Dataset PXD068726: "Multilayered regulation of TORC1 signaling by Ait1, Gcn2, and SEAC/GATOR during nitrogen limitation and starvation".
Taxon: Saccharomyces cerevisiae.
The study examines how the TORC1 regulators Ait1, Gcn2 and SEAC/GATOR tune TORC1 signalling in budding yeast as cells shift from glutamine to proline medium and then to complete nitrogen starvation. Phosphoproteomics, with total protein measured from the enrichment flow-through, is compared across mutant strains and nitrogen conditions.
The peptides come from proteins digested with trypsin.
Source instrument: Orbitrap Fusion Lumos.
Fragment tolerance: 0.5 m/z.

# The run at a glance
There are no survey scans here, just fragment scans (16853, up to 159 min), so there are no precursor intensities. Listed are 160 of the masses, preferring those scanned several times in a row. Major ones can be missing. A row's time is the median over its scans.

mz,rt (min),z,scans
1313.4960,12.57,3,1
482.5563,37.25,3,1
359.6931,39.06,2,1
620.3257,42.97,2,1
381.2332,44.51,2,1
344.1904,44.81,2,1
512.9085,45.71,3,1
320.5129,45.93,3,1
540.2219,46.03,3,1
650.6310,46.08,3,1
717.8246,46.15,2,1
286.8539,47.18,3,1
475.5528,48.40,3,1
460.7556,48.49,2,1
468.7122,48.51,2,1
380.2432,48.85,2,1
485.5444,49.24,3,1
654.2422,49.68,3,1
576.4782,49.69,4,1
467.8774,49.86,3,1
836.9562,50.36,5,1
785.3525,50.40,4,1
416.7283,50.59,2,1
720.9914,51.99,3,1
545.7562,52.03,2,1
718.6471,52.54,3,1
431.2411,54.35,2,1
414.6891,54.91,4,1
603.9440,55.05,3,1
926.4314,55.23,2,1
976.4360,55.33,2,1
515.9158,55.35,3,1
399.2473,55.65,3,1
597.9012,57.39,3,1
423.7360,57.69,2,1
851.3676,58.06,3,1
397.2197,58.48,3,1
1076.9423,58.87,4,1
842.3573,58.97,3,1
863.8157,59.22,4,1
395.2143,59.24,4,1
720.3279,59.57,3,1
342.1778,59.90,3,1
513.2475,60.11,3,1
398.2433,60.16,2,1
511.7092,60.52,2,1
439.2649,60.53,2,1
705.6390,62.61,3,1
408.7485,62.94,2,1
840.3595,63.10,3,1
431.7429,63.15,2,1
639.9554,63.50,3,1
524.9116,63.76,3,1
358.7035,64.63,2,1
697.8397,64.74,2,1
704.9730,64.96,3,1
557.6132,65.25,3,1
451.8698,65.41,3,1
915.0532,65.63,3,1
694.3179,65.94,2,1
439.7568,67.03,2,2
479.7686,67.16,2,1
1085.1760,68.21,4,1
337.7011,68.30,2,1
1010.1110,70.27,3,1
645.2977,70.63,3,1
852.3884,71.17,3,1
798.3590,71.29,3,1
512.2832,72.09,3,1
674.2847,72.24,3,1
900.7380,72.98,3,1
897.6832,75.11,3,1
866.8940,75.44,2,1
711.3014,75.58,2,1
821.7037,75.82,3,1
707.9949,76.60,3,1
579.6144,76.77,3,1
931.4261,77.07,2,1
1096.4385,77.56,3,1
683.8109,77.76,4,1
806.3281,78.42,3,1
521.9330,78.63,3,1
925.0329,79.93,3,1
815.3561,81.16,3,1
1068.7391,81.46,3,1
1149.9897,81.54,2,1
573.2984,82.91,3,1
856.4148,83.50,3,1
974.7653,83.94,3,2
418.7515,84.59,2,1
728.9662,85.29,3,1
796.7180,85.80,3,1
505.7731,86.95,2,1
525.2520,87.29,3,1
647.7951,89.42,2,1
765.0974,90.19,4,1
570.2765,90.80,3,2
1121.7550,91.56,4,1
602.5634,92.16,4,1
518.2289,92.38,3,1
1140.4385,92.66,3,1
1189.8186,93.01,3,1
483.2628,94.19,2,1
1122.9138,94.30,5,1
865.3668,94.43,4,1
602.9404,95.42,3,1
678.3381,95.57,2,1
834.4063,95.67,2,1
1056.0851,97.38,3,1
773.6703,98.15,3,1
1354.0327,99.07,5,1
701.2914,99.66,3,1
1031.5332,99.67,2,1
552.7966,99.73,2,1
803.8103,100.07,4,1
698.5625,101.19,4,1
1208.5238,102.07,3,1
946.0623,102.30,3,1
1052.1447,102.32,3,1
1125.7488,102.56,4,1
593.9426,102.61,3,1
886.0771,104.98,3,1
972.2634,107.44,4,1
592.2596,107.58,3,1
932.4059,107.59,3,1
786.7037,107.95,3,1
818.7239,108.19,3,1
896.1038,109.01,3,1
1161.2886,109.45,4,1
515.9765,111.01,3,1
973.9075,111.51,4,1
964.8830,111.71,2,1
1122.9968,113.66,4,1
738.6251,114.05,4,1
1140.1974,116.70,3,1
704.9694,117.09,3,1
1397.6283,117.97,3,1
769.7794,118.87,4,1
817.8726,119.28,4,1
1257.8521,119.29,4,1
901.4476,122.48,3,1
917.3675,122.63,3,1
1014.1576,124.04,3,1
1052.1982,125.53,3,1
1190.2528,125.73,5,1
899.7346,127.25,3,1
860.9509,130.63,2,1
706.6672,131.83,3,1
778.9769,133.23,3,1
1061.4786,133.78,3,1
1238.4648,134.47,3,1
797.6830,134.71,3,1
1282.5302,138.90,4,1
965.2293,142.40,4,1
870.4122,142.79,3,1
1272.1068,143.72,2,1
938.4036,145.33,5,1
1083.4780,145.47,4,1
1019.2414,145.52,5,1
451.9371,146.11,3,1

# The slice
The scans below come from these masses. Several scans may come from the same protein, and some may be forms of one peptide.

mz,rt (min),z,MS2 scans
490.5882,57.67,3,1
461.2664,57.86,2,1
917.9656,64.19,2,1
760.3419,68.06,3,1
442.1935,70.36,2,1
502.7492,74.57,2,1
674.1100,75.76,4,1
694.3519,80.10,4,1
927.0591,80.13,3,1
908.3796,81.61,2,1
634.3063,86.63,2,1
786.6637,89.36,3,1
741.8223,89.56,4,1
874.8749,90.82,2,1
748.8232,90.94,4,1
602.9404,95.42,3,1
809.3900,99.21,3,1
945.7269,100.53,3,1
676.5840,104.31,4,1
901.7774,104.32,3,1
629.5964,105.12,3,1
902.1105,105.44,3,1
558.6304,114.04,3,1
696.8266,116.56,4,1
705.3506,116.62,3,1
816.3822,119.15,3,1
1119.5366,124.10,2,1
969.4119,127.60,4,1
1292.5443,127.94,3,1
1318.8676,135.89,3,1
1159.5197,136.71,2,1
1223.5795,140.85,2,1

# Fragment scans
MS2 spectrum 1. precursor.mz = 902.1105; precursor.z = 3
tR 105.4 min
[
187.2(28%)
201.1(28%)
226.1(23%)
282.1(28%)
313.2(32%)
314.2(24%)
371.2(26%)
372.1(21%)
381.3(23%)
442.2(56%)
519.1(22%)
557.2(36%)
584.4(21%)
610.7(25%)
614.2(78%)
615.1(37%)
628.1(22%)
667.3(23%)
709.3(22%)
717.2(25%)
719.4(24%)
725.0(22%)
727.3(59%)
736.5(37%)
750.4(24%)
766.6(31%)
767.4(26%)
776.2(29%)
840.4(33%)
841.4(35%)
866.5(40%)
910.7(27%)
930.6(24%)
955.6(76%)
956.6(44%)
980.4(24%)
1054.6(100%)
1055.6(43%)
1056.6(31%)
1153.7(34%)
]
What each peak is: y10+ 1054.6 | y6+ 614.2 | y9+ 955.6 | y7+ 727.3 | y4+ 442.2 | y9+ 13C 956.6 | y10+ 13C 1055.6 | b8+ 866.5 | y6+ 13C 615.1 | y5+ 557.2 | y11+ 1153.7 | y8+ 840.4 | b14++ 776.2 | b3-H2O+ 282.1 | b2+ 187.2 | y17-H2O++ 910.7 | y3+ 371.2 | b11++ 610.7 | b18-NH3++ or b18-H2O++ 980.4 | y12++ 628.1 | y7-H2O+ 709.3
Interpretation: VSLSS[+79.9663]PKSPQENDTVVDILGDAHSK isolated at M+1 - 55% / VSLSSPKS[+79.9663]PQENDTVVDILGDAHSK isolated at M+1 - 30% / VSLS[+79.9663]SPKSPQENDTVVDILGDAHSK isolated at M+1 - 10%
Localization is not certain.

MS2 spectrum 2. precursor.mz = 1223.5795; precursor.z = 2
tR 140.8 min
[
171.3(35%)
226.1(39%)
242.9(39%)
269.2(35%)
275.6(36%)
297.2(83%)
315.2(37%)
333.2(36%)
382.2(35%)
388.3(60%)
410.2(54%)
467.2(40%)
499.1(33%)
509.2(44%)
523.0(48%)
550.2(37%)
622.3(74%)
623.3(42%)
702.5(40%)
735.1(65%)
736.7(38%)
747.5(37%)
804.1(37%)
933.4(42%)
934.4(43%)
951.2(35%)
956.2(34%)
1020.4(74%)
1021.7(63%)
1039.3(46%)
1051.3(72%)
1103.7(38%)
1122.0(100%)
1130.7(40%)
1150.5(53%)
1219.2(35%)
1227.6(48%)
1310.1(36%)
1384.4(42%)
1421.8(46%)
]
What each peak is: y6+ 622.3 | y10+ 1020.4 | y4+ 388.3 | y13+ 1421.8 | y9+ 933.4 | y2-H2O+ 226.1 | b5+ 550.2 | b2+ 269.2
Interpretation: TS[+79.9663]PSPAQLYSWQSPTLSFSGPK - 65% / TSPS[+79.9663]PAQLYSWQSPTLSFSGPK - 10% / T[+79.9663]SPSPAQLYSWQSPTLSFSGPK - 10%
Localization is not certain.

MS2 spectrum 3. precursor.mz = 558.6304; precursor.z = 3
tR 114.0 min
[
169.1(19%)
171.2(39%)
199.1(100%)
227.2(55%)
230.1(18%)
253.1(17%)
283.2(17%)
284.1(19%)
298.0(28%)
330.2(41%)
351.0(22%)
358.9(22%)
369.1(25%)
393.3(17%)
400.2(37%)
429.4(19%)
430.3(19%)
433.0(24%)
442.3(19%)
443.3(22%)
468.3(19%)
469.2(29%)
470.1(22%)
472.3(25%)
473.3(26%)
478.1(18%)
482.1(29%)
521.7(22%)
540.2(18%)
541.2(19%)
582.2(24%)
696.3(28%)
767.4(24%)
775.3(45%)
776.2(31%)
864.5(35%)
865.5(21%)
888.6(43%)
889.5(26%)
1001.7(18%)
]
What each peak is: b2+ 199.1 | a2+ 171.2 | y3+ 400.2 | y8-H3PO4+ 864.5 | y4-H3PO4+ 469.2 | y8++ 482.1 | y6-H3PO4+ 696.3 | y8-H3PO4++ or y7++ 433.0 | y7-H3PO4+ 767.4 | y4++ 284.1
Interpretation: VVSELIAPANLS[+79.9663]PQR - 99%

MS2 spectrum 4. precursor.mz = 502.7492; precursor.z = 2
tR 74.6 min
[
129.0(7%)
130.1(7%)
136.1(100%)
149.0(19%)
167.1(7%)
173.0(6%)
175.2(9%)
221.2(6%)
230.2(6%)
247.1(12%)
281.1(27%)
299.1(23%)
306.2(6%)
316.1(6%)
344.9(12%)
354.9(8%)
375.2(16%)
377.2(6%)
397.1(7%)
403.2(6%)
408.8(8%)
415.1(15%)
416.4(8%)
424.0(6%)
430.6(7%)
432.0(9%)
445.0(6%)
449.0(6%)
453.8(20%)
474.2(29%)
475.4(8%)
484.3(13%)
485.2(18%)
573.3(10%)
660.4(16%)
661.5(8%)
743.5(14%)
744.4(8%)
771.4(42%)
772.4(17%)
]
What each peak is: y4+ 474.2 | p-H3PO4++ 453.8 | y6+ 660.4 | y3+ 375.2 | y7-H3PO4+ 743.5 | b2+ 344.9 | b2-H3PO4+ 247.1 | y5+ 573.3 | b3+ 432.0 | y1+ 175.2 | y7-H3PO4+ 13C 744.4 | y4+ 13C 475.4 | y6+ 13C 661.5
Interpretation: YT[+79.9663]SVVVTR - 90% / Y[+79.9663]TSVVVTR - 10%
Localization is not certain.

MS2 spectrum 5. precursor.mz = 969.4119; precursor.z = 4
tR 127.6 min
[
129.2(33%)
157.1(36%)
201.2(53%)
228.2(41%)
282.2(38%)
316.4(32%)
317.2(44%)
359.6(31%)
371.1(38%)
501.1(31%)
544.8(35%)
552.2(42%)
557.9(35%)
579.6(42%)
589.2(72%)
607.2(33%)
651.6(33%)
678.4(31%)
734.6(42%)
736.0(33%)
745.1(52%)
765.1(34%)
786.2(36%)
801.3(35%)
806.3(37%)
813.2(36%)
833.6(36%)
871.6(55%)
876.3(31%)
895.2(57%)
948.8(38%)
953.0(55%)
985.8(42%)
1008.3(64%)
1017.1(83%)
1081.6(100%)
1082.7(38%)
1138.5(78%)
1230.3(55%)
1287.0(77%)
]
What each peak is: y19++ 1081.6 | y18++ 1017.1 | y5+ 589.2 | b25-H3PO4++ or y22-H3PO4++ 1230.3 | y13++ 745.1 | b4+ 317.2 | y1-H2O+ or b2-H2O+ 157.1 | y7+ 833.6
Interpretation: SSAAASDNDSIDAIS[+79.9663]DLEEDANDGLVDRDEDEGVER - 30% / S[+79.9663]SAAASDNDSIDAISDLEEDANDGLVDRDEDEGVER - 25% / SS[+79.9663]AAASDNDSIDAISDLEEDANDGLVDRDEDEGVER - 15% / SSAAASDNDS[+79.9663]IDAISDLEEDANDGLVDRDEDEGVER - 10%
Localization is not certain.

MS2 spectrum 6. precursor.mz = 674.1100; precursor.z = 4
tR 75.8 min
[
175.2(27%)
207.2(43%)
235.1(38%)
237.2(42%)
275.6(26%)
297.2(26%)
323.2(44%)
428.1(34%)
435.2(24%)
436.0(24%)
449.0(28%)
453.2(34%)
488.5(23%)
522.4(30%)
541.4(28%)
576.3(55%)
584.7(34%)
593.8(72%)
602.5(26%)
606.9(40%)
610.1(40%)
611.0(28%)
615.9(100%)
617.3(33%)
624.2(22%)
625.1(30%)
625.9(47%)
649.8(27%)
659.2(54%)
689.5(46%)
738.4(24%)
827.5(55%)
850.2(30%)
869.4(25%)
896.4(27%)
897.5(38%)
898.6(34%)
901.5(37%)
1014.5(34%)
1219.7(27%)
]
What each peak is: y7+ 827.5 | y11++ 659.2 | b13++ 689.5 | b8+ 897.5 | b4+ 453.2 | y5+ 617.3 | b12++ 625.1 | a5+ 522.4 | b10++ 541.4 | p-H3PO4++++ 649.8 | y1+ 175.2 | y8-H3PO4+ 896.4 | y10+ 1219.7 | b5++ 275.6 | a3+ 297.2 | a8+ 869.4 | b4-H2O+ 435.2
Interpretation: RAPKPPSYPSPAQPPKS[+79.9663]PLLNNTR - 90%

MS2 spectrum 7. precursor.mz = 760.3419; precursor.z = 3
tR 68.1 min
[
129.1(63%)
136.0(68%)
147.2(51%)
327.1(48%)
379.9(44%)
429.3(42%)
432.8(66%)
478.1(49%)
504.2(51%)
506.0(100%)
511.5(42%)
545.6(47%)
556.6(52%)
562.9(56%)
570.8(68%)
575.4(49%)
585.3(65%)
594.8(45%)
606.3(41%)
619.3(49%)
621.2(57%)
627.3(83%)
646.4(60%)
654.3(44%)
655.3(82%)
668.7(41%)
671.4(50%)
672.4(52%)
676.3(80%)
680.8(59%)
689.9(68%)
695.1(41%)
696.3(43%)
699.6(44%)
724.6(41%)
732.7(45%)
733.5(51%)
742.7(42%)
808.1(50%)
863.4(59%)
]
What each peak is: no ion series assigned
Interpretation: unknown

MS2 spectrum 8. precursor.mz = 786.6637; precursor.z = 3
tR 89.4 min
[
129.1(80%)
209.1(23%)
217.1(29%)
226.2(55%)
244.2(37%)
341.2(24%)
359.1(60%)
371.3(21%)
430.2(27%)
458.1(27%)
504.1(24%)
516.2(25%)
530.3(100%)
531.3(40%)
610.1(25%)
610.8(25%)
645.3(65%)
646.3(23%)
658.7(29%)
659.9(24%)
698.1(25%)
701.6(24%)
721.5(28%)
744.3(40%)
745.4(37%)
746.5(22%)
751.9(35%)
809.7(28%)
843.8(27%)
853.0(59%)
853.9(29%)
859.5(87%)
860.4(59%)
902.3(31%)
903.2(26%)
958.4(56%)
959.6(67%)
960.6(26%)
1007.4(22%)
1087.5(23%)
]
What each peak is: y6-H3PO4+ 530.3 | b3+ 359.1 | y9+ 958.4 | b2-H2O+ 226.2 | b7-NH3+ 744.3 | y6-H3PO4+ 13C 531.3 | b2+ 244.2 | b4+ 458.1 | a4+ 430.2 | b3-H2O+ 341.2 | y10-H2O+ 1087.5 | y10-H3PO4+ 1007.4
Interpretation: DKDVSDTLS[+79.9663]PDFDSKGS[+79.9663]ATGR - 55% / DKDVSDTLS[+79.9663]PDFDSKGSAT[+79.9663]GR - 30%
Localization is not certain.

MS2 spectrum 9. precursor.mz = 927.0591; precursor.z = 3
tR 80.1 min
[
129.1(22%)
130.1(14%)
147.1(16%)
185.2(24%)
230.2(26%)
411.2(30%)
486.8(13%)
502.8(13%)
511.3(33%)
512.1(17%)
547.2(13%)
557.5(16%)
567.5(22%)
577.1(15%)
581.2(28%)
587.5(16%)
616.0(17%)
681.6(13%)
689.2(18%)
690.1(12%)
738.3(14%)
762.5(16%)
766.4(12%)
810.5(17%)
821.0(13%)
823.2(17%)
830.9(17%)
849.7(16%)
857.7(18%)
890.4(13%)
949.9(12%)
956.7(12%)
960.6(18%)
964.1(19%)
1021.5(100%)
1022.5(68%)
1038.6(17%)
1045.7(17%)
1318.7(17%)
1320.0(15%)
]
What each peak is: y9+ 1021.5 | y9+ 13C 1022.5 | y9++ 511.3 | y3+ or b4+ 411.2 | y5+ 581.2 | y19-H3PO4++ 960.6 | b16++ 823.2 | y7+ 810.5 | y12+ 1318.7 | b7+ 762.5
Interpretation: HDASSS[+79.9663]PSSSPSSS[+79.9663]PSIPNNDAVHVR - 15% / HDASSSPSSS[+79.9663]PSSS[+79.9663]PSIPNNDAVHVR - 10% / HDASSS[+79.9663]PSSS[+79.9663]PSSSPSIPNNDAVHVR - 5% / HDASS[+79.9663]SPSSSPSSS[+79.9663]PSIPNNDAVHVR - 5%
Localization is not certain.

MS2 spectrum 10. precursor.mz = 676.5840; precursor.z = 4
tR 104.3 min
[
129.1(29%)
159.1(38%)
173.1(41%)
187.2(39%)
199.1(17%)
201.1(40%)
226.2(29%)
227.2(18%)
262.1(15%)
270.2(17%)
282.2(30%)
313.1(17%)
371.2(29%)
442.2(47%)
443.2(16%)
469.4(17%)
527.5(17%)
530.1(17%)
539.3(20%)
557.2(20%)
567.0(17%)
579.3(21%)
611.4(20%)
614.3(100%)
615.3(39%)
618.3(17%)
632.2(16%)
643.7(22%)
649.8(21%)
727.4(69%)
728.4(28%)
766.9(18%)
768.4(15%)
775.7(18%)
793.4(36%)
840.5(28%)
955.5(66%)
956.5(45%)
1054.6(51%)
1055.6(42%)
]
What each peak is: y6+ 614.3 | y7+ 727.4 | y9+ 955.5 | y10+ 1054.6 | y4+ 442.2 | y9+ 13C 956.5 | y10+ 13C 1055.6 | b2+ 187.2 | y6+ 13C 615.3 | a2+ 159.1 | b3-H2O+ 282.2 | y3+ 371.2 | y1-H2O+ 129.1 | y8+ 840.5 | y7+ 13C 728.4 | y5-H2O+ 539.3 | y5+ 557.2 | b14-H2O++ 766.9 | y4+ 13C 443.2 | b8-H3PO4+ 768.4
Interpretation: VSLSSPKS[+79.9663]PQENDTVVDILGDAHSK - 45% / VSLSS[+79.9663]PKSPQENDTVVDILGDAHSK - 40% / VSLS[+79.9663]SPKSPQENDTVVDILGDAHSK - 10%
Localization is not certain.

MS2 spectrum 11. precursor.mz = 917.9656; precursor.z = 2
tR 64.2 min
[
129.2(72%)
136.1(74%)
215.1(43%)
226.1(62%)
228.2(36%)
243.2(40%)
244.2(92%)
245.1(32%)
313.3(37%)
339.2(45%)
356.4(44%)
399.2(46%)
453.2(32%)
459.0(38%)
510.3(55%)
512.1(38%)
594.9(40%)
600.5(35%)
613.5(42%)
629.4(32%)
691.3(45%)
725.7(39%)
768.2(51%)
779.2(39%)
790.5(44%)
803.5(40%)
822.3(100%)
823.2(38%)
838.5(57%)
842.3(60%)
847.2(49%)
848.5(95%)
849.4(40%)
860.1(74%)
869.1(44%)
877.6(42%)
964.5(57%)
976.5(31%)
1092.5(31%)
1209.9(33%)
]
What each peak is: y2+ 244.2 | y1-H2O+ 129.2 | y2-H2O+ 226.1 | y8+ 964.5 | b3-NH3+ 339.2 | b3+ 356.4 | p-H3PO4++ 869.1 | y4+ 512.1 | y3-H3PO4+ 313.3 | b2+ 228.2 | b11+ 1209.9 | b4-NH3+ 453.2 | y9+ 1092.5
Interpretation: LNQNSSVKPQINTS[+79.9663]PK - 90% / LNQNSSVKPQINT[+79.9663]SPK - 10%
Localization is not certain.

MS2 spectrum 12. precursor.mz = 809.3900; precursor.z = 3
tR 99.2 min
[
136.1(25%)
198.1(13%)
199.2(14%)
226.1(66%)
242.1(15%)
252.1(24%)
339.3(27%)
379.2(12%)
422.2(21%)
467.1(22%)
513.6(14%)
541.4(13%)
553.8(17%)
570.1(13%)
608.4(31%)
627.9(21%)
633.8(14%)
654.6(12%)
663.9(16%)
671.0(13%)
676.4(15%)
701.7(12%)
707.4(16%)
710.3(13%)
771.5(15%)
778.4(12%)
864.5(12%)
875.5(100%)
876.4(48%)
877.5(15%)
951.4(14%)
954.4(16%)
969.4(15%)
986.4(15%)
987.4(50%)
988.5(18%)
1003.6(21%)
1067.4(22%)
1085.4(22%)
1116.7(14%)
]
What each peak is: y9+ 875.5 | b9-H3PO4+ 987.4 | y9+ 13C 876.4 | y6+ 608.4 | b9-H2O+ 1067.4 | b9+ 1085.4 | y10+ 1003.6 | y4+ 422.2 | b9-H3PO4+ 13C 988.5 | b8-H2O+ 954.4 | y7+ 707.4 | y15++ 771.5 | y11+ 1116.7 | y8+ 778.4
Interpretation: KEES[+79.9663]DSESLPQLQPAVSVSSTK - 40% / KEESDS[+79.9663]ESLPQLQPAVSVSSTK - 30% / KEESDSES[+79.9663]LPQLQPAVSVSSTK - 20%
Localization is not certain.

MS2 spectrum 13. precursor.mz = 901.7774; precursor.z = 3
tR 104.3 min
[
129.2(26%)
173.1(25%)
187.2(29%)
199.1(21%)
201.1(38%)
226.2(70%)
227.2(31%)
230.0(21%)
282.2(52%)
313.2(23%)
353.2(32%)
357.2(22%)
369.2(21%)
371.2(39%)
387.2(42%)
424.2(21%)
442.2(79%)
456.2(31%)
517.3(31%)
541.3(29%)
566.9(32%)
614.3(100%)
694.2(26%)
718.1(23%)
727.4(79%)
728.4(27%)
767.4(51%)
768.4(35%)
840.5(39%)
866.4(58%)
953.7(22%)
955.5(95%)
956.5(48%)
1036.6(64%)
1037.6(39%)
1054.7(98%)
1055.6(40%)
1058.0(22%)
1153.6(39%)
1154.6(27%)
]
What each peak is: y6+ 614.3 | y10+ 1054.7 | y9+ 955.5 | y4+ 442.2 | y7+ 727.4 | b19-H2O++ or y10-H2O+ 1036.6 | b8+ 866.4 | b3-H2O+ 282.2 | y9+ 13C 956.5 | b4+ 387.2 | y10+ 13C 1055.6 | y3+ 371.2 | y11+ 1153.6 | y8+ 840.5 | b5-H2O+ 456.2 | b2+ 187.2 | y11+ 13C 1154.6 | y7+ 13C 728.4 | y1-H2O+ 129.2 | y19-H2O++ 1058.0 | y4-H2O+ 424.2 | b4-H2O+ 369.2
Interpretation: VSLSSPKS[+79.9663]PQENDTVVDILGDAHSK - 65% / VSLSS[+79.9663]PKSPQENDTVVDILGDAHSK - 25%
Localization is not certain.

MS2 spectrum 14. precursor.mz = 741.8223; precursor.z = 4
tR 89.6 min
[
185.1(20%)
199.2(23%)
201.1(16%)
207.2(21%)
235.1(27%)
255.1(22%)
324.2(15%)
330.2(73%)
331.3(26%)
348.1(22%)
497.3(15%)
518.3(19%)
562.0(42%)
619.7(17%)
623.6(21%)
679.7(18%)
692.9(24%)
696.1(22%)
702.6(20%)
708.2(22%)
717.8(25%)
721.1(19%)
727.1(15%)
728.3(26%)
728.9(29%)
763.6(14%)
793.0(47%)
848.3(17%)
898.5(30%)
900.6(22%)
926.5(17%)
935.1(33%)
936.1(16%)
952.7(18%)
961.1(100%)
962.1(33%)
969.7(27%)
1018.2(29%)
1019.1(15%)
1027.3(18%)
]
What each peak is: b3-H2O+ 330.2 | y14++ 793.0 | y10++ 562.0 | y17-H3PO4++ 935.1 | y8+ 898.5 | b2+ 235.1 | y13++ 728.3 | y12++ 692.9 | b3+ 348.1 | y16++ 900.6 | a2+ 207.2 | y9++ 518.3 | y18++ or y19-H3PO4++ 1027.3 | y4+ 497.3
Interpretation: FSIIAGGS[+79.9663]PSS[+79.9663]SQEAFDSHGNTEHGRK isolated at M+1 - 40% / FSIIAGGS[+79.9663]PS[+79.9663]SSQEAFDSHGNTEHGRK isolated at M+1 - 20% / FSIIAGGS[+79.9663]PSSS[+79.9663]QEAFDSHGNTEHGRK isolated at M+1 - 20% / FSIIAGGSPS[+79.9663]S[+79.9663]SQEAFDSHGNTEHGRK isolated at M+1 - 10%
Localization is not certain.

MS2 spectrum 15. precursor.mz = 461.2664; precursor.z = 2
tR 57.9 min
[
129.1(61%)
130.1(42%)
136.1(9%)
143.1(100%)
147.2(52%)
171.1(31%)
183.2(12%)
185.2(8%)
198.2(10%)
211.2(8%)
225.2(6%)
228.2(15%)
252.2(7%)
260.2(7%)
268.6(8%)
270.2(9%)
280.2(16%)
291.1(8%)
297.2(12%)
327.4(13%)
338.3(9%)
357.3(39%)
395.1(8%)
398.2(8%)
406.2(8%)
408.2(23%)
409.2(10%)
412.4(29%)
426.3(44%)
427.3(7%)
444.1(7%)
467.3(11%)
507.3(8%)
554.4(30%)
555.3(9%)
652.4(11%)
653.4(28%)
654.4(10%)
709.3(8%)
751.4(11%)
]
What each peak is: a2+ 143.1 | y1-H2O+ 129.1 | y1+ 147.2 | y4-H3PO4+ 426.3 | y3+ 357.3 | b2+ 171.1 | y5-H3PO4+ 554.4 | p-H3PO4++ 412.4 | y6-H3PO4+ 653.4 | b5-H3PO4+ 467.3 | y6+ 751.4 | y5+ 652.4 | y6-H3PO4+ 13C 654.4 | y5-H3PO4+ 13C 555.3 | b3+ 270.2 | b4+ 398.2 | y2+ 260.2 | b3-H2O+ 252.2 | y4-H3PO4+ 13C 427.3
Interpretation: GLVKS[+79.9663]PIK - 99%

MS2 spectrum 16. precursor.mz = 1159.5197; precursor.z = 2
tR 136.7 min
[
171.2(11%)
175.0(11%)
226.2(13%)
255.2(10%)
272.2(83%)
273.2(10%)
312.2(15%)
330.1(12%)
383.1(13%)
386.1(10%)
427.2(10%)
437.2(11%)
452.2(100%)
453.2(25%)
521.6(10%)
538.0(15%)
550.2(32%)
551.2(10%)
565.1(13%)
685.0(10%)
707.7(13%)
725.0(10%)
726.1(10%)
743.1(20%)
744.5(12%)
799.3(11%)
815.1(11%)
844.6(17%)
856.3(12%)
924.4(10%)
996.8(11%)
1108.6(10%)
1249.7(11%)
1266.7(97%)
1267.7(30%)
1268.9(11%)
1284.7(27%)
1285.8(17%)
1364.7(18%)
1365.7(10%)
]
What each peak is: y4-H3PO4+ 452.2 | y11-H3PO4+ or b11+ 1266.7 | y2+ 272.2 | y4+ 550.2 | y11+ 1364.7 | b8-H3PO4+ 856.3 | y1+ 175.0 | b2-H3PO4+ 171.2 | y10-H2O+ or b11-NH3+ 1249.7 | y4+ 13C 551.2 | b4-H3PO4+ 386.1 | y2-NH3+ 255.2 | y7+ 924.4 | y11+ 13C 1365.7
Interpretation: TS[+79.9663]QSLEDLPSQQNFIPT[+79.9663]PR - 50% / T[+79.9663]SQSLEDLPSQQNFIPT[+79.9663]PR - 25% / TSQS[+79.9663]LEDLPSQQNFIPT[+79.9663]PR - 25%
Localization is not certain.

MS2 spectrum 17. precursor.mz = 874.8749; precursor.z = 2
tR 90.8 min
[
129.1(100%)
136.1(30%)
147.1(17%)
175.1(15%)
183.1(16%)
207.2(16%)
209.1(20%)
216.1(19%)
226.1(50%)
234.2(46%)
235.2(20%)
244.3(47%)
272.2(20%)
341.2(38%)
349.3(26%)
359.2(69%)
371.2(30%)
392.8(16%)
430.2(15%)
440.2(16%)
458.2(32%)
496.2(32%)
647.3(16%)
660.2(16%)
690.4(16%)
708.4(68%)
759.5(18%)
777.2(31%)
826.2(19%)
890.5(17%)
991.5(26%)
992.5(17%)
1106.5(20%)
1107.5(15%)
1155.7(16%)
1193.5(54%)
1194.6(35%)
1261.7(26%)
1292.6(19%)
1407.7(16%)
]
What each peak is: y1-H2O+ 129.1 | b3+ 359.2 | y6+ 708.4 | y11-H3PO4+ 1193.5 | b2-H2O+ 226.1 | b2+ 244.3 | y2+ 234.2 | b3-H2O+ 341.2 | y11-H3PO4+ 13C 1194.6 | y4+ 496.2 | b4+ 458.2 | y7-H3PO4+ 777.2 | y9-H3PO4+ 991.5 | y3+ 349.3 | y10-H3PO4+ 1106.5 | p-H3PO4++ 826.2 | a2+ or y2-H2O+ 216.1 | y12-H3PO4+ 1292.6 | y8-H3PO4+ 890.5 | y1+ 147.1 | y9-H3PO4+ 13C 992.5 | b11-H3PO4+ 1155.7 | y13-H3PO4+ 1407.7 | b4-H2O+ 440.2 | y6-H2O+ 690.4 | b6+ 660.2 | a4+ 430.2 | y10-H3PO4+ 13C 1107.5
Interpretation: DKDVSDTLS[+79.9663]PDFDSK - 95%

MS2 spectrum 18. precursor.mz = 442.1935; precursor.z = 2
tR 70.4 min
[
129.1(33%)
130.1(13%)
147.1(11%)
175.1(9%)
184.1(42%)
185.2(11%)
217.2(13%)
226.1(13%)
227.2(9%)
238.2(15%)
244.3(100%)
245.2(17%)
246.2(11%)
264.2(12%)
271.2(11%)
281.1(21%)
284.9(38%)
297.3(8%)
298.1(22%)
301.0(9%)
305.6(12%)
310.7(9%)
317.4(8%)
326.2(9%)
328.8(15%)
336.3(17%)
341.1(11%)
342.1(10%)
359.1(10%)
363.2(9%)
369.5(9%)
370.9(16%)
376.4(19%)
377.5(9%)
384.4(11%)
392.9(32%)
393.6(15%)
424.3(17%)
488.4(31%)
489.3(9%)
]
What each peak is: no ion series assigned
Interpretation: unidentified

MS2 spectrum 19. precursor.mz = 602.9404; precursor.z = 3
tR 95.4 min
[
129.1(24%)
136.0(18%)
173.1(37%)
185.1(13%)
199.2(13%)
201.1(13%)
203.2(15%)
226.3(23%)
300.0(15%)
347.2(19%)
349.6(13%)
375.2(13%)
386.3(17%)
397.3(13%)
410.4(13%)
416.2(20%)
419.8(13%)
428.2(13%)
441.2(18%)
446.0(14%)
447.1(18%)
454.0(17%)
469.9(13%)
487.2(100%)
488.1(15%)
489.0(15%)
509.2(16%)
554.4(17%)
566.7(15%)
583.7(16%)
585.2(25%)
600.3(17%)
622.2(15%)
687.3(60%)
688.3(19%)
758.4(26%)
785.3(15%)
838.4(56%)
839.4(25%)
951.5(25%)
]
What each peak is: y5-H3PO4+ 487.2 | y7-H3PO4+ 687.3 | b7+ 838.4 | y8-H3PO4+ 758.4 | b7+ 13C 839.4 | b8+ 951.5 | y5+ 585.2 | y4-H3PO4+ 416.2 | y3+ 347.2 | y7-H3PO4+ 13C 688.3 | imm. Y 136.0 | b4-H2O+ 441.2 | y6-H3PO4+ 600.3 | b5+ 622.2 | y7+ 785.3 | y5-H3PO4+ 13C 488.1 | y6++ 349.6 | b7++ or y8-H2O++ 419.8
Interpretation: KNDTYTDLASIAS[+79.9663]GRD - 99%

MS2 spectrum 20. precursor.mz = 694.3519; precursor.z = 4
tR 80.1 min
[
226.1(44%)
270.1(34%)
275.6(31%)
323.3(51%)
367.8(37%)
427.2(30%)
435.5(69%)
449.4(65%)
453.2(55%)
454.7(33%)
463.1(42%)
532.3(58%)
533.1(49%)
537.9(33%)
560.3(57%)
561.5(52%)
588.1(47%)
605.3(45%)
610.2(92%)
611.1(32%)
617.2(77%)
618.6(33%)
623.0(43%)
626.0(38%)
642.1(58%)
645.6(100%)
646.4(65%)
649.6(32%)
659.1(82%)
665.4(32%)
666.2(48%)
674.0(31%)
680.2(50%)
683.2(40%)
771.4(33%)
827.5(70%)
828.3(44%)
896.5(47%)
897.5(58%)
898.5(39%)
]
What each peak is: y5+ 617.2 | y7+ 827.5 | b8+ 897.5 | b4+ 453.2 | y8-H3PO4+ 896.5 | y7+ 13C 828.3 | b8+ 13C 898.5 | b7++ 367.8 | b12++ 665.4 | b5++ 275.6
Interpretation: RAPKPPSYPS[+79.9663]PAQPPKS[+79.9663]PLLNNTR isolated at M+1 - 95%

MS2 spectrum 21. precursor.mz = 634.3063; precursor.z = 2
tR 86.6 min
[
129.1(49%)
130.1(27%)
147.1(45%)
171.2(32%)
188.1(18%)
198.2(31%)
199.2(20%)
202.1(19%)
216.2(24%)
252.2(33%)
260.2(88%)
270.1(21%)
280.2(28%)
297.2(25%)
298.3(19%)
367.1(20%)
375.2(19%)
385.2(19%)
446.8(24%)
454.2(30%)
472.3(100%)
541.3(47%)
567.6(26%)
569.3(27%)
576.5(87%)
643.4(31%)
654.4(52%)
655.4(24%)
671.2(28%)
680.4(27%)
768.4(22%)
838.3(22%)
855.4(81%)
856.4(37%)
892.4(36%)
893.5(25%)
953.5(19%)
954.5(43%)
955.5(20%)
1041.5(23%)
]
What each peak is: y4+ 472.3 | y2+ 260.2 | y8-H3PO4+ 855.4 | y6-H3PO4+ 654.4 | y1-H2O+ 129.1 | y5-H3PO4+ 541.3 | y1+ 147.1 | y9-H3PO4+ 954.5 | y8-H3PO4+ 13C 856.4 | b2-H2O+ 198.2 | b3-H2O+ 297.2 | b2+ 216.2 | y6-H3PO4+ 13C 655.4 | y10-H3PO4+ 1041.5 | y7-H3PO4+ 768.4 | y9-H3PO4+ 13C 955.5 | b4-NH3+ 385.2 | y8+ 953.5 | y3+ 375.2 | a2+ 188.1
Interpretation: QSVSNLS[+79.9663]PDLK - 99%

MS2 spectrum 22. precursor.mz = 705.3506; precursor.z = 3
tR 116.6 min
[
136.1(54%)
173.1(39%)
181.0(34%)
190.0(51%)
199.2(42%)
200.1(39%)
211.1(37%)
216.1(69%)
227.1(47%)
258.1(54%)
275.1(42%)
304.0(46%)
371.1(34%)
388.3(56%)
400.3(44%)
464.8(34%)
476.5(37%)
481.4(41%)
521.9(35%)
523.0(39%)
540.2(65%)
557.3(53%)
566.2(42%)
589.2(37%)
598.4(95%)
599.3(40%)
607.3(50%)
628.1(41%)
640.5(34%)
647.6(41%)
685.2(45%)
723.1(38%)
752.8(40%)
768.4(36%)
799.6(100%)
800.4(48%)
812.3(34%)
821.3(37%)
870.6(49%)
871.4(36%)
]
What each peak is: y7+ 799.6 | y5+ 598.4 | b2+ 216.1 | y3+ 388.3 | imm. Y 136.1 | y8+ 870.6 | y7+ 13C 800.4 | y6+ 685.2 | y2+ 275.1 | b10++ 566.2 | y5+ 13C 599.3 | b9++ 523.0
Interpretation: TNTATS[+79.9663]PYQSLANSPLIQK - 50% / TNTATSPYQS[+79.9663]LANSPLIQK - 15% / TNTATSPY[+79.9663]QSLANSPLIQK - 15% / TNTAT[+79.9663]SPYQSLANSPLIQK - 10%
Localization is not certain.

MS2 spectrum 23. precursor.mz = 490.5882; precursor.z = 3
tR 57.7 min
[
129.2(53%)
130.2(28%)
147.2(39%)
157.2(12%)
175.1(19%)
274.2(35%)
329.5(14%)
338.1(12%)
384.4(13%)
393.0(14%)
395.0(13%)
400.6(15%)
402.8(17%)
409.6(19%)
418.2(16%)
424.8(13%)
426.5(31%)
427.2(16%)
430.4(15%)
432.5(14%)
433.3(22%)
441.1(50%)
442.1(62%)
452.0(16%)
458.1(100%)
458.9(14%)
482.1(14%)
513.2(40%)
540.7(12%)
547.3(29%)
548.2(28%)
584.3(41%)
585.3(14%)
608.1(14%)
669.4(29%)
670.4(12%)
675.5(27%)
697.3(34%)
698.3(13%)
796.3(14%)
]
What each peak is: p-H3PO4+++ 458.1 | b12+++ or b9-H3PO4++ 442.1 | a1+ or y1-H2O+ 129.2 | b6-H3PO4+ 584.3 | b5-H3PO4+ 513.2 | y1+ 147.2 | y5++ 274.2 | b7-H3PO4+ 697.3 | y5+ 547.3 | y6+ 675.5 | y11+++ or b12-H3PO4+++ 409.6 | y8++ 430.4 | b4+ or b9-H2O++ 482.1 | b6-H3PO4+ 13C 585.3 | y7++ 395.0 | b7-H3PO4+ 13C 698.3 | y6++ or b10-H3PO4+++ 338.1
Interpretation: RSAS[+79.9663]EAIKGETLK - 60% / RS[+79.9663]ASEAIKGETLK - 40%
Localization is not certain.

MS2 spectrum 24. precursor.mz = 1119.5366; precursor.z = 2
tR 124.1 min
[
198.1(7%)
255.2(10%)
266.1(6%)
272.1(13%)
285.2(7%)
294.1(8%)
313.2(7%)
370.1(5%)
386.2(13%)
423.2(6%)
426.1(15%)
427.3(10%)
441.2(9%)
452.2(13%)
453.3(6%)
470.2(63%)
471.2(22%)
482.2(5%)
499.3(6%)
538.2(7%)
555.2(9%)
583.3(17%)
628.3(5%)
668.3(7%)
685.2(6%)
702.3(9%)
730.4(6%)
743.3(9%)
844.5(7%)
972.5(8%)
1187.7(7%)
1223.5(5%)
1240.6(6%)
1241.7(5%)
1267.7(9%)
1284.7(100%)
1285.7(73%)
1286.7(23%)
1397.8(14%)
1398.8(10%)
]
What each peak is: y11+ 1284.7 | y11+ 13C 1285.7 | y4+ 470.2 | y4+ 13C 471.2 | y5+ 583.3 | y12+ 1397.8 | y2+ 272.1 | b4-H3PO4+ 386.2 | y4-H2O+ 452.2 | y2-NH3+ 255.2 | y12+ 13C 1398.8 | b7-H3PO4+ 743.3 | y11-NH3+ 1267.7 | y8+ 972.5 | y7+ 844.5 | y10+ 1187.7 | b5-H3PO4+ 499.3 | y6+ 730.4 | b6-H3PO4+ 628.3
Interpretation: TSQS[+79.9663]LEDLPSQQNFIPTPR - 50% / TS[+79.9663]QSLEDLPSQQNFIPTPR - 30% / T[+79.9663]SQSLEDLPSQQNFIPTPR - 15%
Localization is not certain.

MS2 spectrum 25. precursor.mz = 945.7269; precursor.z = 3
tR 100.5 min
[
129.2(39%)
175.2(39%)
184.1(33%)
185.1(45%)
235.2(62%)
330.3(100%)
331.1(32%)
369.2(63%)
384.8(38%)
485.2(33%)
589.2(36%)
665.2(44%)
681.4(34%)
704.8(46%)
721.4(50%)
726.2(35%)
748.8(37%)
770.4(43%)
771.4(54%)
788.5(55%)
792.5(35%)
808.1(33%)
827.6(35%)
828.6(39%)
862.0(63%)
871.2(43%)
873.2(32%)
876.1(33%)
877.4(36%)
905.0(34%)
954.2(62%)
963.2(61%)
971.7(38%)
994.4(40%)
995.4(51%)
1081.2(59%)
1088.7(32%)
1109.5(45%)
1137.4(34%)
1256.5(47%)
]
What each peak is: y3+ 369.2 | b2+ 235.2 | y11+ 1256.5 | y3++ 185.1 | y10+ 1109.5 | y7+ 770.4 | y9+ 994.4 | y1+ 175.2 | b6+ 589.2 | y15-H3PO4++ 827.6 | y22+++ or y14++ 792.5 | b13-H2O++ 681.4
Interpretation: FSIIAGGS[+79.9663]PSSS[+79.9663]QEAFDSHGNTEHGR - 45% / FSIIAGGSPS[+79.9663]SS[+79.9663]QEAFDSHGNTEHGR - 20% / FSIIAGGSPSS[+79.9663]S[+79.9663]QEAFDSHGNTEHGR - 15%
Localization is not certain.

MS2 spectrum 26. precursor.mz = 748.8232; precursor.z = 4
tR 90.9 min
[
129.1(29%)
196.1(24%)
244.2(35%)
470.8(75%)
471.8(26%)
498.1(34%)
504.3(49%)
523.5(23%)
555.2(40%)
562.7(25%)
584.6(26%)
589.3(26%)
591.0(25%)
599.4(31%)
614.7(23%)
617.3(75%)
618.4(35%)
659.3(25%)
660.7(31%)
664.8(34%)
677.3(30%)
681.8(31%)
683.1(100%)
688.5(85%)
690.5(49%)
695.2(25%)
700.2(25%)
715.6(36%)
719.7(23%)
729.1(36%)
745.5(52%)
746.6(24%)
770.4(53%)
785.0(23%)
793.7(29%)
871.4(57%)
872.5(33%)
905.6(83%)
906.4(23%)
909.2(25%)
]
What each peak is: b6+ 688.5 | b5+ 617.3 | y7+ 770.4 | b7+ 745.5 | b4+ 504.3 | y13++ 729.1 | b5+ 13C 618.4 | y4+ 498.1 | y5+ 599.4 | b12++ 660.7 | a1+ 129.1 | a5+ 589.3 | b3++ 196.1 | b7+ 13C 746.6 | b14-H3PO4++ or y13-H2O++ 719.7
Interpretation: RFSIIAGGS[+79.9663]PSS[+79.9663]SQEAFDSHGNTEHGR isolated at M+1 - 35% / RFSIIAGGS[+79.9663]PS[+79.9663]SSQEAFDSHGNTEHGR isolated at M+1 - 30% / RFSIIAGGS[+79.9663]PSSS[+79.9663]QEAFDSHGNTEHGR isolated at M+1 - 20%
Localization is not certain.

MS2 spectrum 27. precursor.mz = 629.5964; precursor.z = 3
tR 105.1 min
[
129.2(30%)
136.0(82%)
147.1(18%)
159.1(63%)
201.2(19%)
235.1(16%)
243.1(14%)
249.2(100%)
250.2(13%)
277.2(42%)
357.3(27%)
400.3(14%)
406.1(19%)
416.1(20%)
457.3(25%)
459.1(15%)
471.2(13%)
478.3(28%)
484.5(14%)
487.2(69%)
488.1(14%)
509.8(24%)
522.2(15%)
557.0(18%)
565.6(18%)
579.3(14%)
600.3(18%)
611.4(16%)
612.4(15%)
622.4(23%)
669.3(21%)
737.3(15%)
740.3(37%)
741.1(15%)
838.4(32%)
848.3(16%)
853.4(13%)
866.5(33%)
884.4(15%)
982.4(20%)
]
What each peak is: imm. Y 136.0 | y5-H3PO4+ 487.2 | b7+ 838.4 | b5+ 622.4 | y4-H3PO4+ 416.1 | y6-H3PO4+ 600.3 | y7-NH3+ 848.3 | b4+ 459.1 | y5-H3PO4+ 13C 488.1 | b2+ 243.1
Interpretation: KNDTYTDLAS[+79.9663]IAS[+79.9663]GRD - 80% / KNDTYT[+79.9663]DLASIAS[+79.9663]GRD - 10%
Localization is not certain.

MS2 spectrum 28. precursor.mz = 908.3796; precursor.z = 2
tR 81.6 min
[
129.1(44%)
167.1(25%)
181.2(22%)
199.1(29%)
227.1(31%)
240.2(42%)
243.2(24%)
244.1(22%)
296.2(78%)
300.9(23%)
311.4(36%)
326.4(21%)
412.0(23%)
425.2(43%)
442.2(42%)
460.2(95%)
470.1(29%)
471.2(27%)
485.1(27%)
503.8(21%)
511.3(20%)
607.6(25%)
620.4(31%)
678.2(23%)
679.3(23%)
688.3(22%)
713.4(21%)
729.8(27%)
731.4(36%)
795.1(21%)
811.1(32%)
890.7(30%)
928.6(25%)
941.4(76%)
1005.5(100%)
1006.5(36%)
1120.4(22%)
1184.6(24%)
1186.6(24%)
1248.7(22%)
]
What each peak is: y9+ 1005.5 | y4+ 460.2 | y1-H2O+ 129.1 | y9+ 13C 1006.5 | b7+ 811.1 | b5-H3PO4+ 470.1 | y11+ 1248.7 | b7-H3PO4+ 713.4 | y7+ 795.1
Interpretation: SSS[+79.9663]PEENPITSM[+15.9949]PSEK - 60% / SS[+79.9663]SPEENPITSM[+15.9949]PSEK - 15% / S[+79.9663]SSPEENPITSM[+15.9949]PSEK - 15%
Localization is not certain.

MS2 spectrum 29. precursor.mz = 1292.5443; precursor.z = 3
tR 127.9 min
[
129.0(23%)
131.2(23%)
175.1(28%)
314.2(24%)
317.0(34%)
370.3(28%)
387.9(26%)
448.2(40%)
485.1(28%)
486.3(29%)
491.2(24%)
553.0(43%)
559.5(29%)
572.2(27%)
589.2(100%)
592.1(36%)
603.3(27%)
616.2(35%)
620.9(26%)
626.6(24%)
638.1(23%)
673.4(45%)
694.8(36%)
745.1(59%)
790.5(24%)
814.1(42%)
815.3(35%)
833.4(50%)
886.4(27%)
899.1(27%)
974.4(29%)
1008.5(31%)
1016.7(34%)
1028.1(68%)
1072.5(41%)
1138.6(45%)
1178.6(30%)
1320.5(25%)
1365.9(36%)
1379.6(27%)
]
What each peak is: y5+ 589.2 | y13++ 745.1 | y7+ 833.4 | y9++ 553.0 | b4+ 317.0 | y18++ 1016.7 | y1+ or b2+ 175.1 | b5-H2O+ 370.3 | b7-H2O+ or y5-NH3+ 572.2 | y25-H3PO4++ 1379.6 | b13++ 603.3 | b5+ 387.9
Interpretation: SSAAASDNDSIDAIS[+79.9663]DLEEDANDGLVDRDEDEGVER isolated at M+1 - 75% / SSAAAS[+79.9663]DNDSIDAISDLEEDANDGLVDRDEDEGVER isolated at M+1 - 5%
Localization is not certain.

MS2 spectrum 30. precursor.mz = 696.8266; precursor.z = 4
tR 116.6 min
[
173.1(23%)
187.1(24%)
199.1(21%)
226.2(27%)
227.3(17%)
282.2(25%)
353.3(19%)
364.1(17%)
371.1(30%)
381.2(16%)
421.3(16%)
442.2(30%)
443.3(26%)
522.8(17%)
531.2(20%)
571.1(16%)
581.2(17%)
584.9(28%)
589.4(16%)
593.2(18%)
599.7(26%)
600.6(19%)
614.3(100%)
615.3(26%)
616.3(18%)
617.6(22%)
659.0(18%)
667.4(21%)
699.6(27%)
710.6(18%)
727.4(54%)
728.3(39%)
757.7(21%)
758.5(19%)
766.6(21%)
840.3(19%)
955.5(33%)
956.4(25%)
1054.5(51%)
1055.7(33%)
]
What each peak is: y6+ 614.3 | y7+ 727.4 | y10+ 1054.5 | y10+ 13C 1055.7 | y9+ 955.5 | y4+ 442.2 | y3+ 371.1 | y6+ 13C 615.3 | b3-H2O+ 282.2 | y9+ 13C 956.4 | b2+ 187.1 | y8+ 840.3 | b12-H3PO4++ 659.0 | y16+++ 581.2 | y7++ 364.1
Interpretation: VSLSS[+79.9663]PKS[+79.9663]PQENDTVVDILGDAHSK isolated at M+1 - 45% / VSLS[+79.9663]SPKS[+79.9663]PQENDTVVDILGDAHSK isolated at M+1 - 10% / VSLSSPKS[+79.9663]PQENDT[+79.9663]VVDILGDAHSK isolated at M+1 - 10% / VSLSS[+79.9663]PKSPQENDT[+79.9663]VVDILGDAHSK isolated at M+1 - 5%
Localization is not certain.

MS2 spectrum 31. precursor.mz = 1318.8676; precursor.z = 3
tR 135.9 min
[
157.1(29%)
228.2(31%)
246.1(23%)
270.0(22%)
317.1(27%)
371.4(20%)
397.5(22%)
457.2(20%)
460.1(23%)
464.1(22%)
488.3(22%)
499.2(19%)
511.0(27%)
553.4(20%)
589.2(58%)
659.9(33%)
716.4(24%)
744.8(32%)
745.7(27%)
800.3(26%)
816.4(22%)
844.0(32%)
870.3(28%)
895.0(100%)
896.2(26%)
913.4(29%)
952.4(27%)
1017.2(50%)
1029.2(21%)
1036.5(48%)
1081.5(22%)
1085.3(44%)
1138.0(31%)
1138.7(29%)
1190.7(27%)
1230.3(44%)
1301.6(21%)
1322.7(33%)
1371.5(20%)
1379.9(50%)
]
What each peak is: y16++ 895.0 | y5+ 589.2 | y25-H3PO4++ 1379.9 | y18++ 1017.2 | y22-H3PO4++ 1230.3 | y11++ 659.9 | y13++ 744.8 | b3-H2O+ 228.2 | y20++ 1138.0 | b2-H2O+ or y1-H2O+ 157.1 | y17++ 952.4 | b4+ 317.1 | y12++ 716.4 | b3+ 246.1 | y4+ 460.1 | y7-NH3+ 816.4 | y19++ or b11-H2O+ 1081.5 | y11-NH3+ 1301.6 | b6-H3PO4+ 457.2 | y24++ 1371.5
Interpretation: SSAAAS[+79.9663]DNDSIDAIS[+79.9663]DLEEDANDGLVDRDEDEGVER - 45% / SSAAASDNDS[+79.9663]IDAIS[+79.9663]DLEEDANDGLVDRDEDEGVER - 25% / SS[+79.9663]AAASDNDSIDAIS[+79.9663]DLEEDANDGLVDRDEDEGVER - 5% / SSAAAS[+79.9663]DNDS[+79.9663]IDAISDLEEDANDGLVDRDEDEGVER - 5%
Localization is not certain.

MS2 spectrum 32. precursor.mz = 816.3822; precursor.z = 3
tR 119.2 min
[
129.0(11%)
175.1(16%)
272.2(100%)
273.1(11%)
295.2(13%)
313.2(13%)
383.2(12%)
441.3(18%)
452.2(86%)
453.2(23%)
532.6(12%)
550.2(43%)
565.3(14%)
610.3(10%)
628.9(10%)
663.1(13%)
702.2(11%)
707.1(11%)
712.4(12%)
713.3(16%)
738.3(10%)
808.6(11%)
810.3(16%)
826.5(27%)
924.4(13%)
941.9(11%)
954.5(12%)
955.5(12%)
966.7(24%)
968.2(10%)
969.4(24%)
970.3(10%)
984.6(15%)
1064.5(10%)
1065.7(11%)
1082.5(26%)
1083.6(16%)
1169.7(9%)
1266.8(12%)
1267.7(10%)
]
What each peak is: y2+ 272.2 | y4-H3PO4+ 452.2 | y4+ 550.2 | y7-H3PO4+ 826.5 | b9+ or y9-H3PO4+ 1082.5 | b8+ 969.4 | y1+ 175.1 | b13-H3PO4++ 713.3 | y6+ 810.3 | b9-H3PO4+ 984.6 | y5-H3PO4+ 565.3 | y5+ 663.1 | y7+ 924.4 | y8-H3PO4+ 954.5 | y6-H3PO4+ 712.4 | b11+ or y11-H3PO4+ 1266.8 | b8+ 13C 970.3 | b9-H2O+ 1064.5
Interpretation: KTS[+79.9663]QSLEDLPSQQNFIPT[+79.9663]PR isolated at M+1 - 40% / KT[+79.9663]SQSLEDLPSQQNFIPT[+79.9663]PR isolated at M+1 - 30% / KTSQS[+79.9663]LEDLPSQQNFIPT[+79.9663]PR isolated at M+1 - 25%
Localization is not certain.

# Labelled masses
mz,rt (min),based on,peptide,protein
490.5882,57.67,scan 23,RSAS[+79.9663]EAIKGETLK (site uncertain),BOI2
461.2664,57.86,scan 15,GLVKS[+79.9663]PIK,ADH1 (or a close relative)
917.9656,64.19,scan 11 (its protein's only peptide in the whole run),LNQNSSVKPQINTS[+79.9663]PK (site uncertain),SAC3 (rests on one peptide)
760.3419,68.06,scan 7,unknown,-
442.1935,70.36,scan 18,unknown,-
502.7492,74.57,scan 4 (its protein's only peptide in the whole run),YT[+79.9663]SVVVTR (site uncertain),SGV1 (rests on one peptide)
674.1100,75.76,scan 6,RAPKPPSYPSPAQPPKS[+79.9663]PLLNNTR,BOI2
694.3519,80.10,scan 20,RAPKPPSYPS[+79.9663]PAQPPKS[+79.9663]PLLNNTR isolated at M+1,BOI2
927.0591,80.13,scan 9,HDASSS[+79.9663]PSSSPSSS[+79.9663]PSIPNNDAVHVR (only a guess),"ZDS1, if the peptide is right"
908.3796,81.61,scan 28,SSS[+79.9663]PEENPITSM[+15.9949]PSEK (site uncertain),BOI2
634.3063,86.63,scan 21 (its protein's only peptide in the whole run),QSVSNLS[+79.9663]PDLK,DSN1 (rests on one peptide)
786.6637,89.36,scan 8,DKDVSDTLS[+79.9663]PDFDSKGS[+79.9663]ATGR (site uncertain),BOI2
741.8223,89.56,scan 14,FSIIAGGS[+79.9663]PSS[+79.9663]SQEAFDSHGNTEHGRK isolated at M+1 (site uncertain),ZRC1
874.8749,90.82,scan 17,DKDVSDTLS[+79.9663]PDFDSK,BOI2
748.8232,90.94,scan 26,RFSIIAGGS[+79.9663]PSS[+79.9663]SQEAFDSHGNTEHGR isolated at M+1 (site uncertain),ZRC1
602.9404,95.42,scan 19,KNDTYTDLASIAS[+79.9663]GRD,SHS1
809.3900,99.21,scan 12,KEES[+79.9663]DSESLPQLQPAVSVSSTK (site uncertain),ZDS1
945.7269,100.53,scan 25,FSIIAGGS[+79.9663]PSSS[+79.9663]QEAFDSHGNTEHGR (only a guess),"ZRC1, if the peptide is right"
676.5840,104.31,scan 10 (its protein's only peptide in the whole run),VSLSSPKS[+79.9663]PQENDTVVDILGDAHSK (site uncertain),GGA1 (rests on one peptide)
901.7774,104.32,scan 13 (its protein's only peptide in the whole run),VSLSSPKS[+79.9663]PQENDTVVDILGDAHSK (site uncertain),GGA1 (rests on one peptide)
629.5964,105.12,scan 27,KNDTYTDLAS[+79.9663]IAS[+79.9663]GRD (site uncertain),SHS1
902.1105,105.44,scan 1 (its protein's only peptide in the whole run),VSLSS[+79.9663]PKSPQENDTVVDILGDAHSK isolated at M+1 (site uncertain),GGA1 (rests on one peptide)
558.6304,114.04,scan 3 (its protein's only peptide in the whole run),VVSELIAPANLS[+79.9663]PQR,PRR1 (rests on one peptide)
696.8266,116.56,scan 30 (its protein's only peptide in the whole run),VSLSS[+79.9663]PKS[+79.9663]PQENDTVVDILGDAHSK isolated at M+1 (only a guess),"GGA1, if the peptide is right (rests on one peptide)"
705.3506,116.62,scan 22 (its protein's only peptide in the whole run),TNTATS[+79.9663]PYQSLANSPLIQK (site uncertain),CDC16 (rests on one peptide)
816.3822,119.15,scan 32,KTS[+79.9663]QSLEDLPSQQNFIPT[+79.9663]PR isolated at M+1 (site uncertain),BOI2
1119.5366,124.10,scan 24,TSQS[+79.9663]LEDLPSQQNFIPTPR (site uncertain),BOI2
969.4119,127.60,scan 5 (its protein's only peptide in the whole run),SSAAASDNDSIDAIS[+79.9663]DLEEDANDGLVDRDEDEGVER (only a guess),"NPA3, if the peptide is right (rests on one peptide)"
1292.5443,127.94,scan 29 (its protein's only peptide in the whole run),SSAAASDNDSIDAIS[+79.9663]DLEEDANDGLVDRDEDEGVER isolated at M+1 (uncertain),"NPA3, if the peptide is right (rests on one peptide)"
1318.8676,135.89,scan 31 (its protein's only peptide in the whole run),SSAAAS[+79.9663]DNDSIDAIS[+79.9663]DLEEDANDGLVDRDEDEGVER (site uncertain),NPA3 (rests on one peptide)
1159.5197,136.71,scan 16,TS[+79.9663]QSLEDLPSQQNFIPT[+79.9663]PR (site uncertain),BOI2
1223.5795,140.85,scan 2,TS[+79.9663]PSPAQLYSWQSPTLSFSGPK (site uncertain),BOI2

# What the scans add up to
- Scans 2, 6, 8, 16, 17, 20, 23, 24, 28 and 32: 8 peptides of BEM1-interacting protein 2 (BOI2, P39969). These scans cover residues 20-40, 371-390, 441-486, 665-680 and 720-732 of its 1040 residues.
- Scans 14 and 26: 2 peptides of Vacuolar zinc transporter ZRC1 (ZRC1, P20107). These scans cover residues 385-412 of its 442 residues. Scan 25 may belong here too.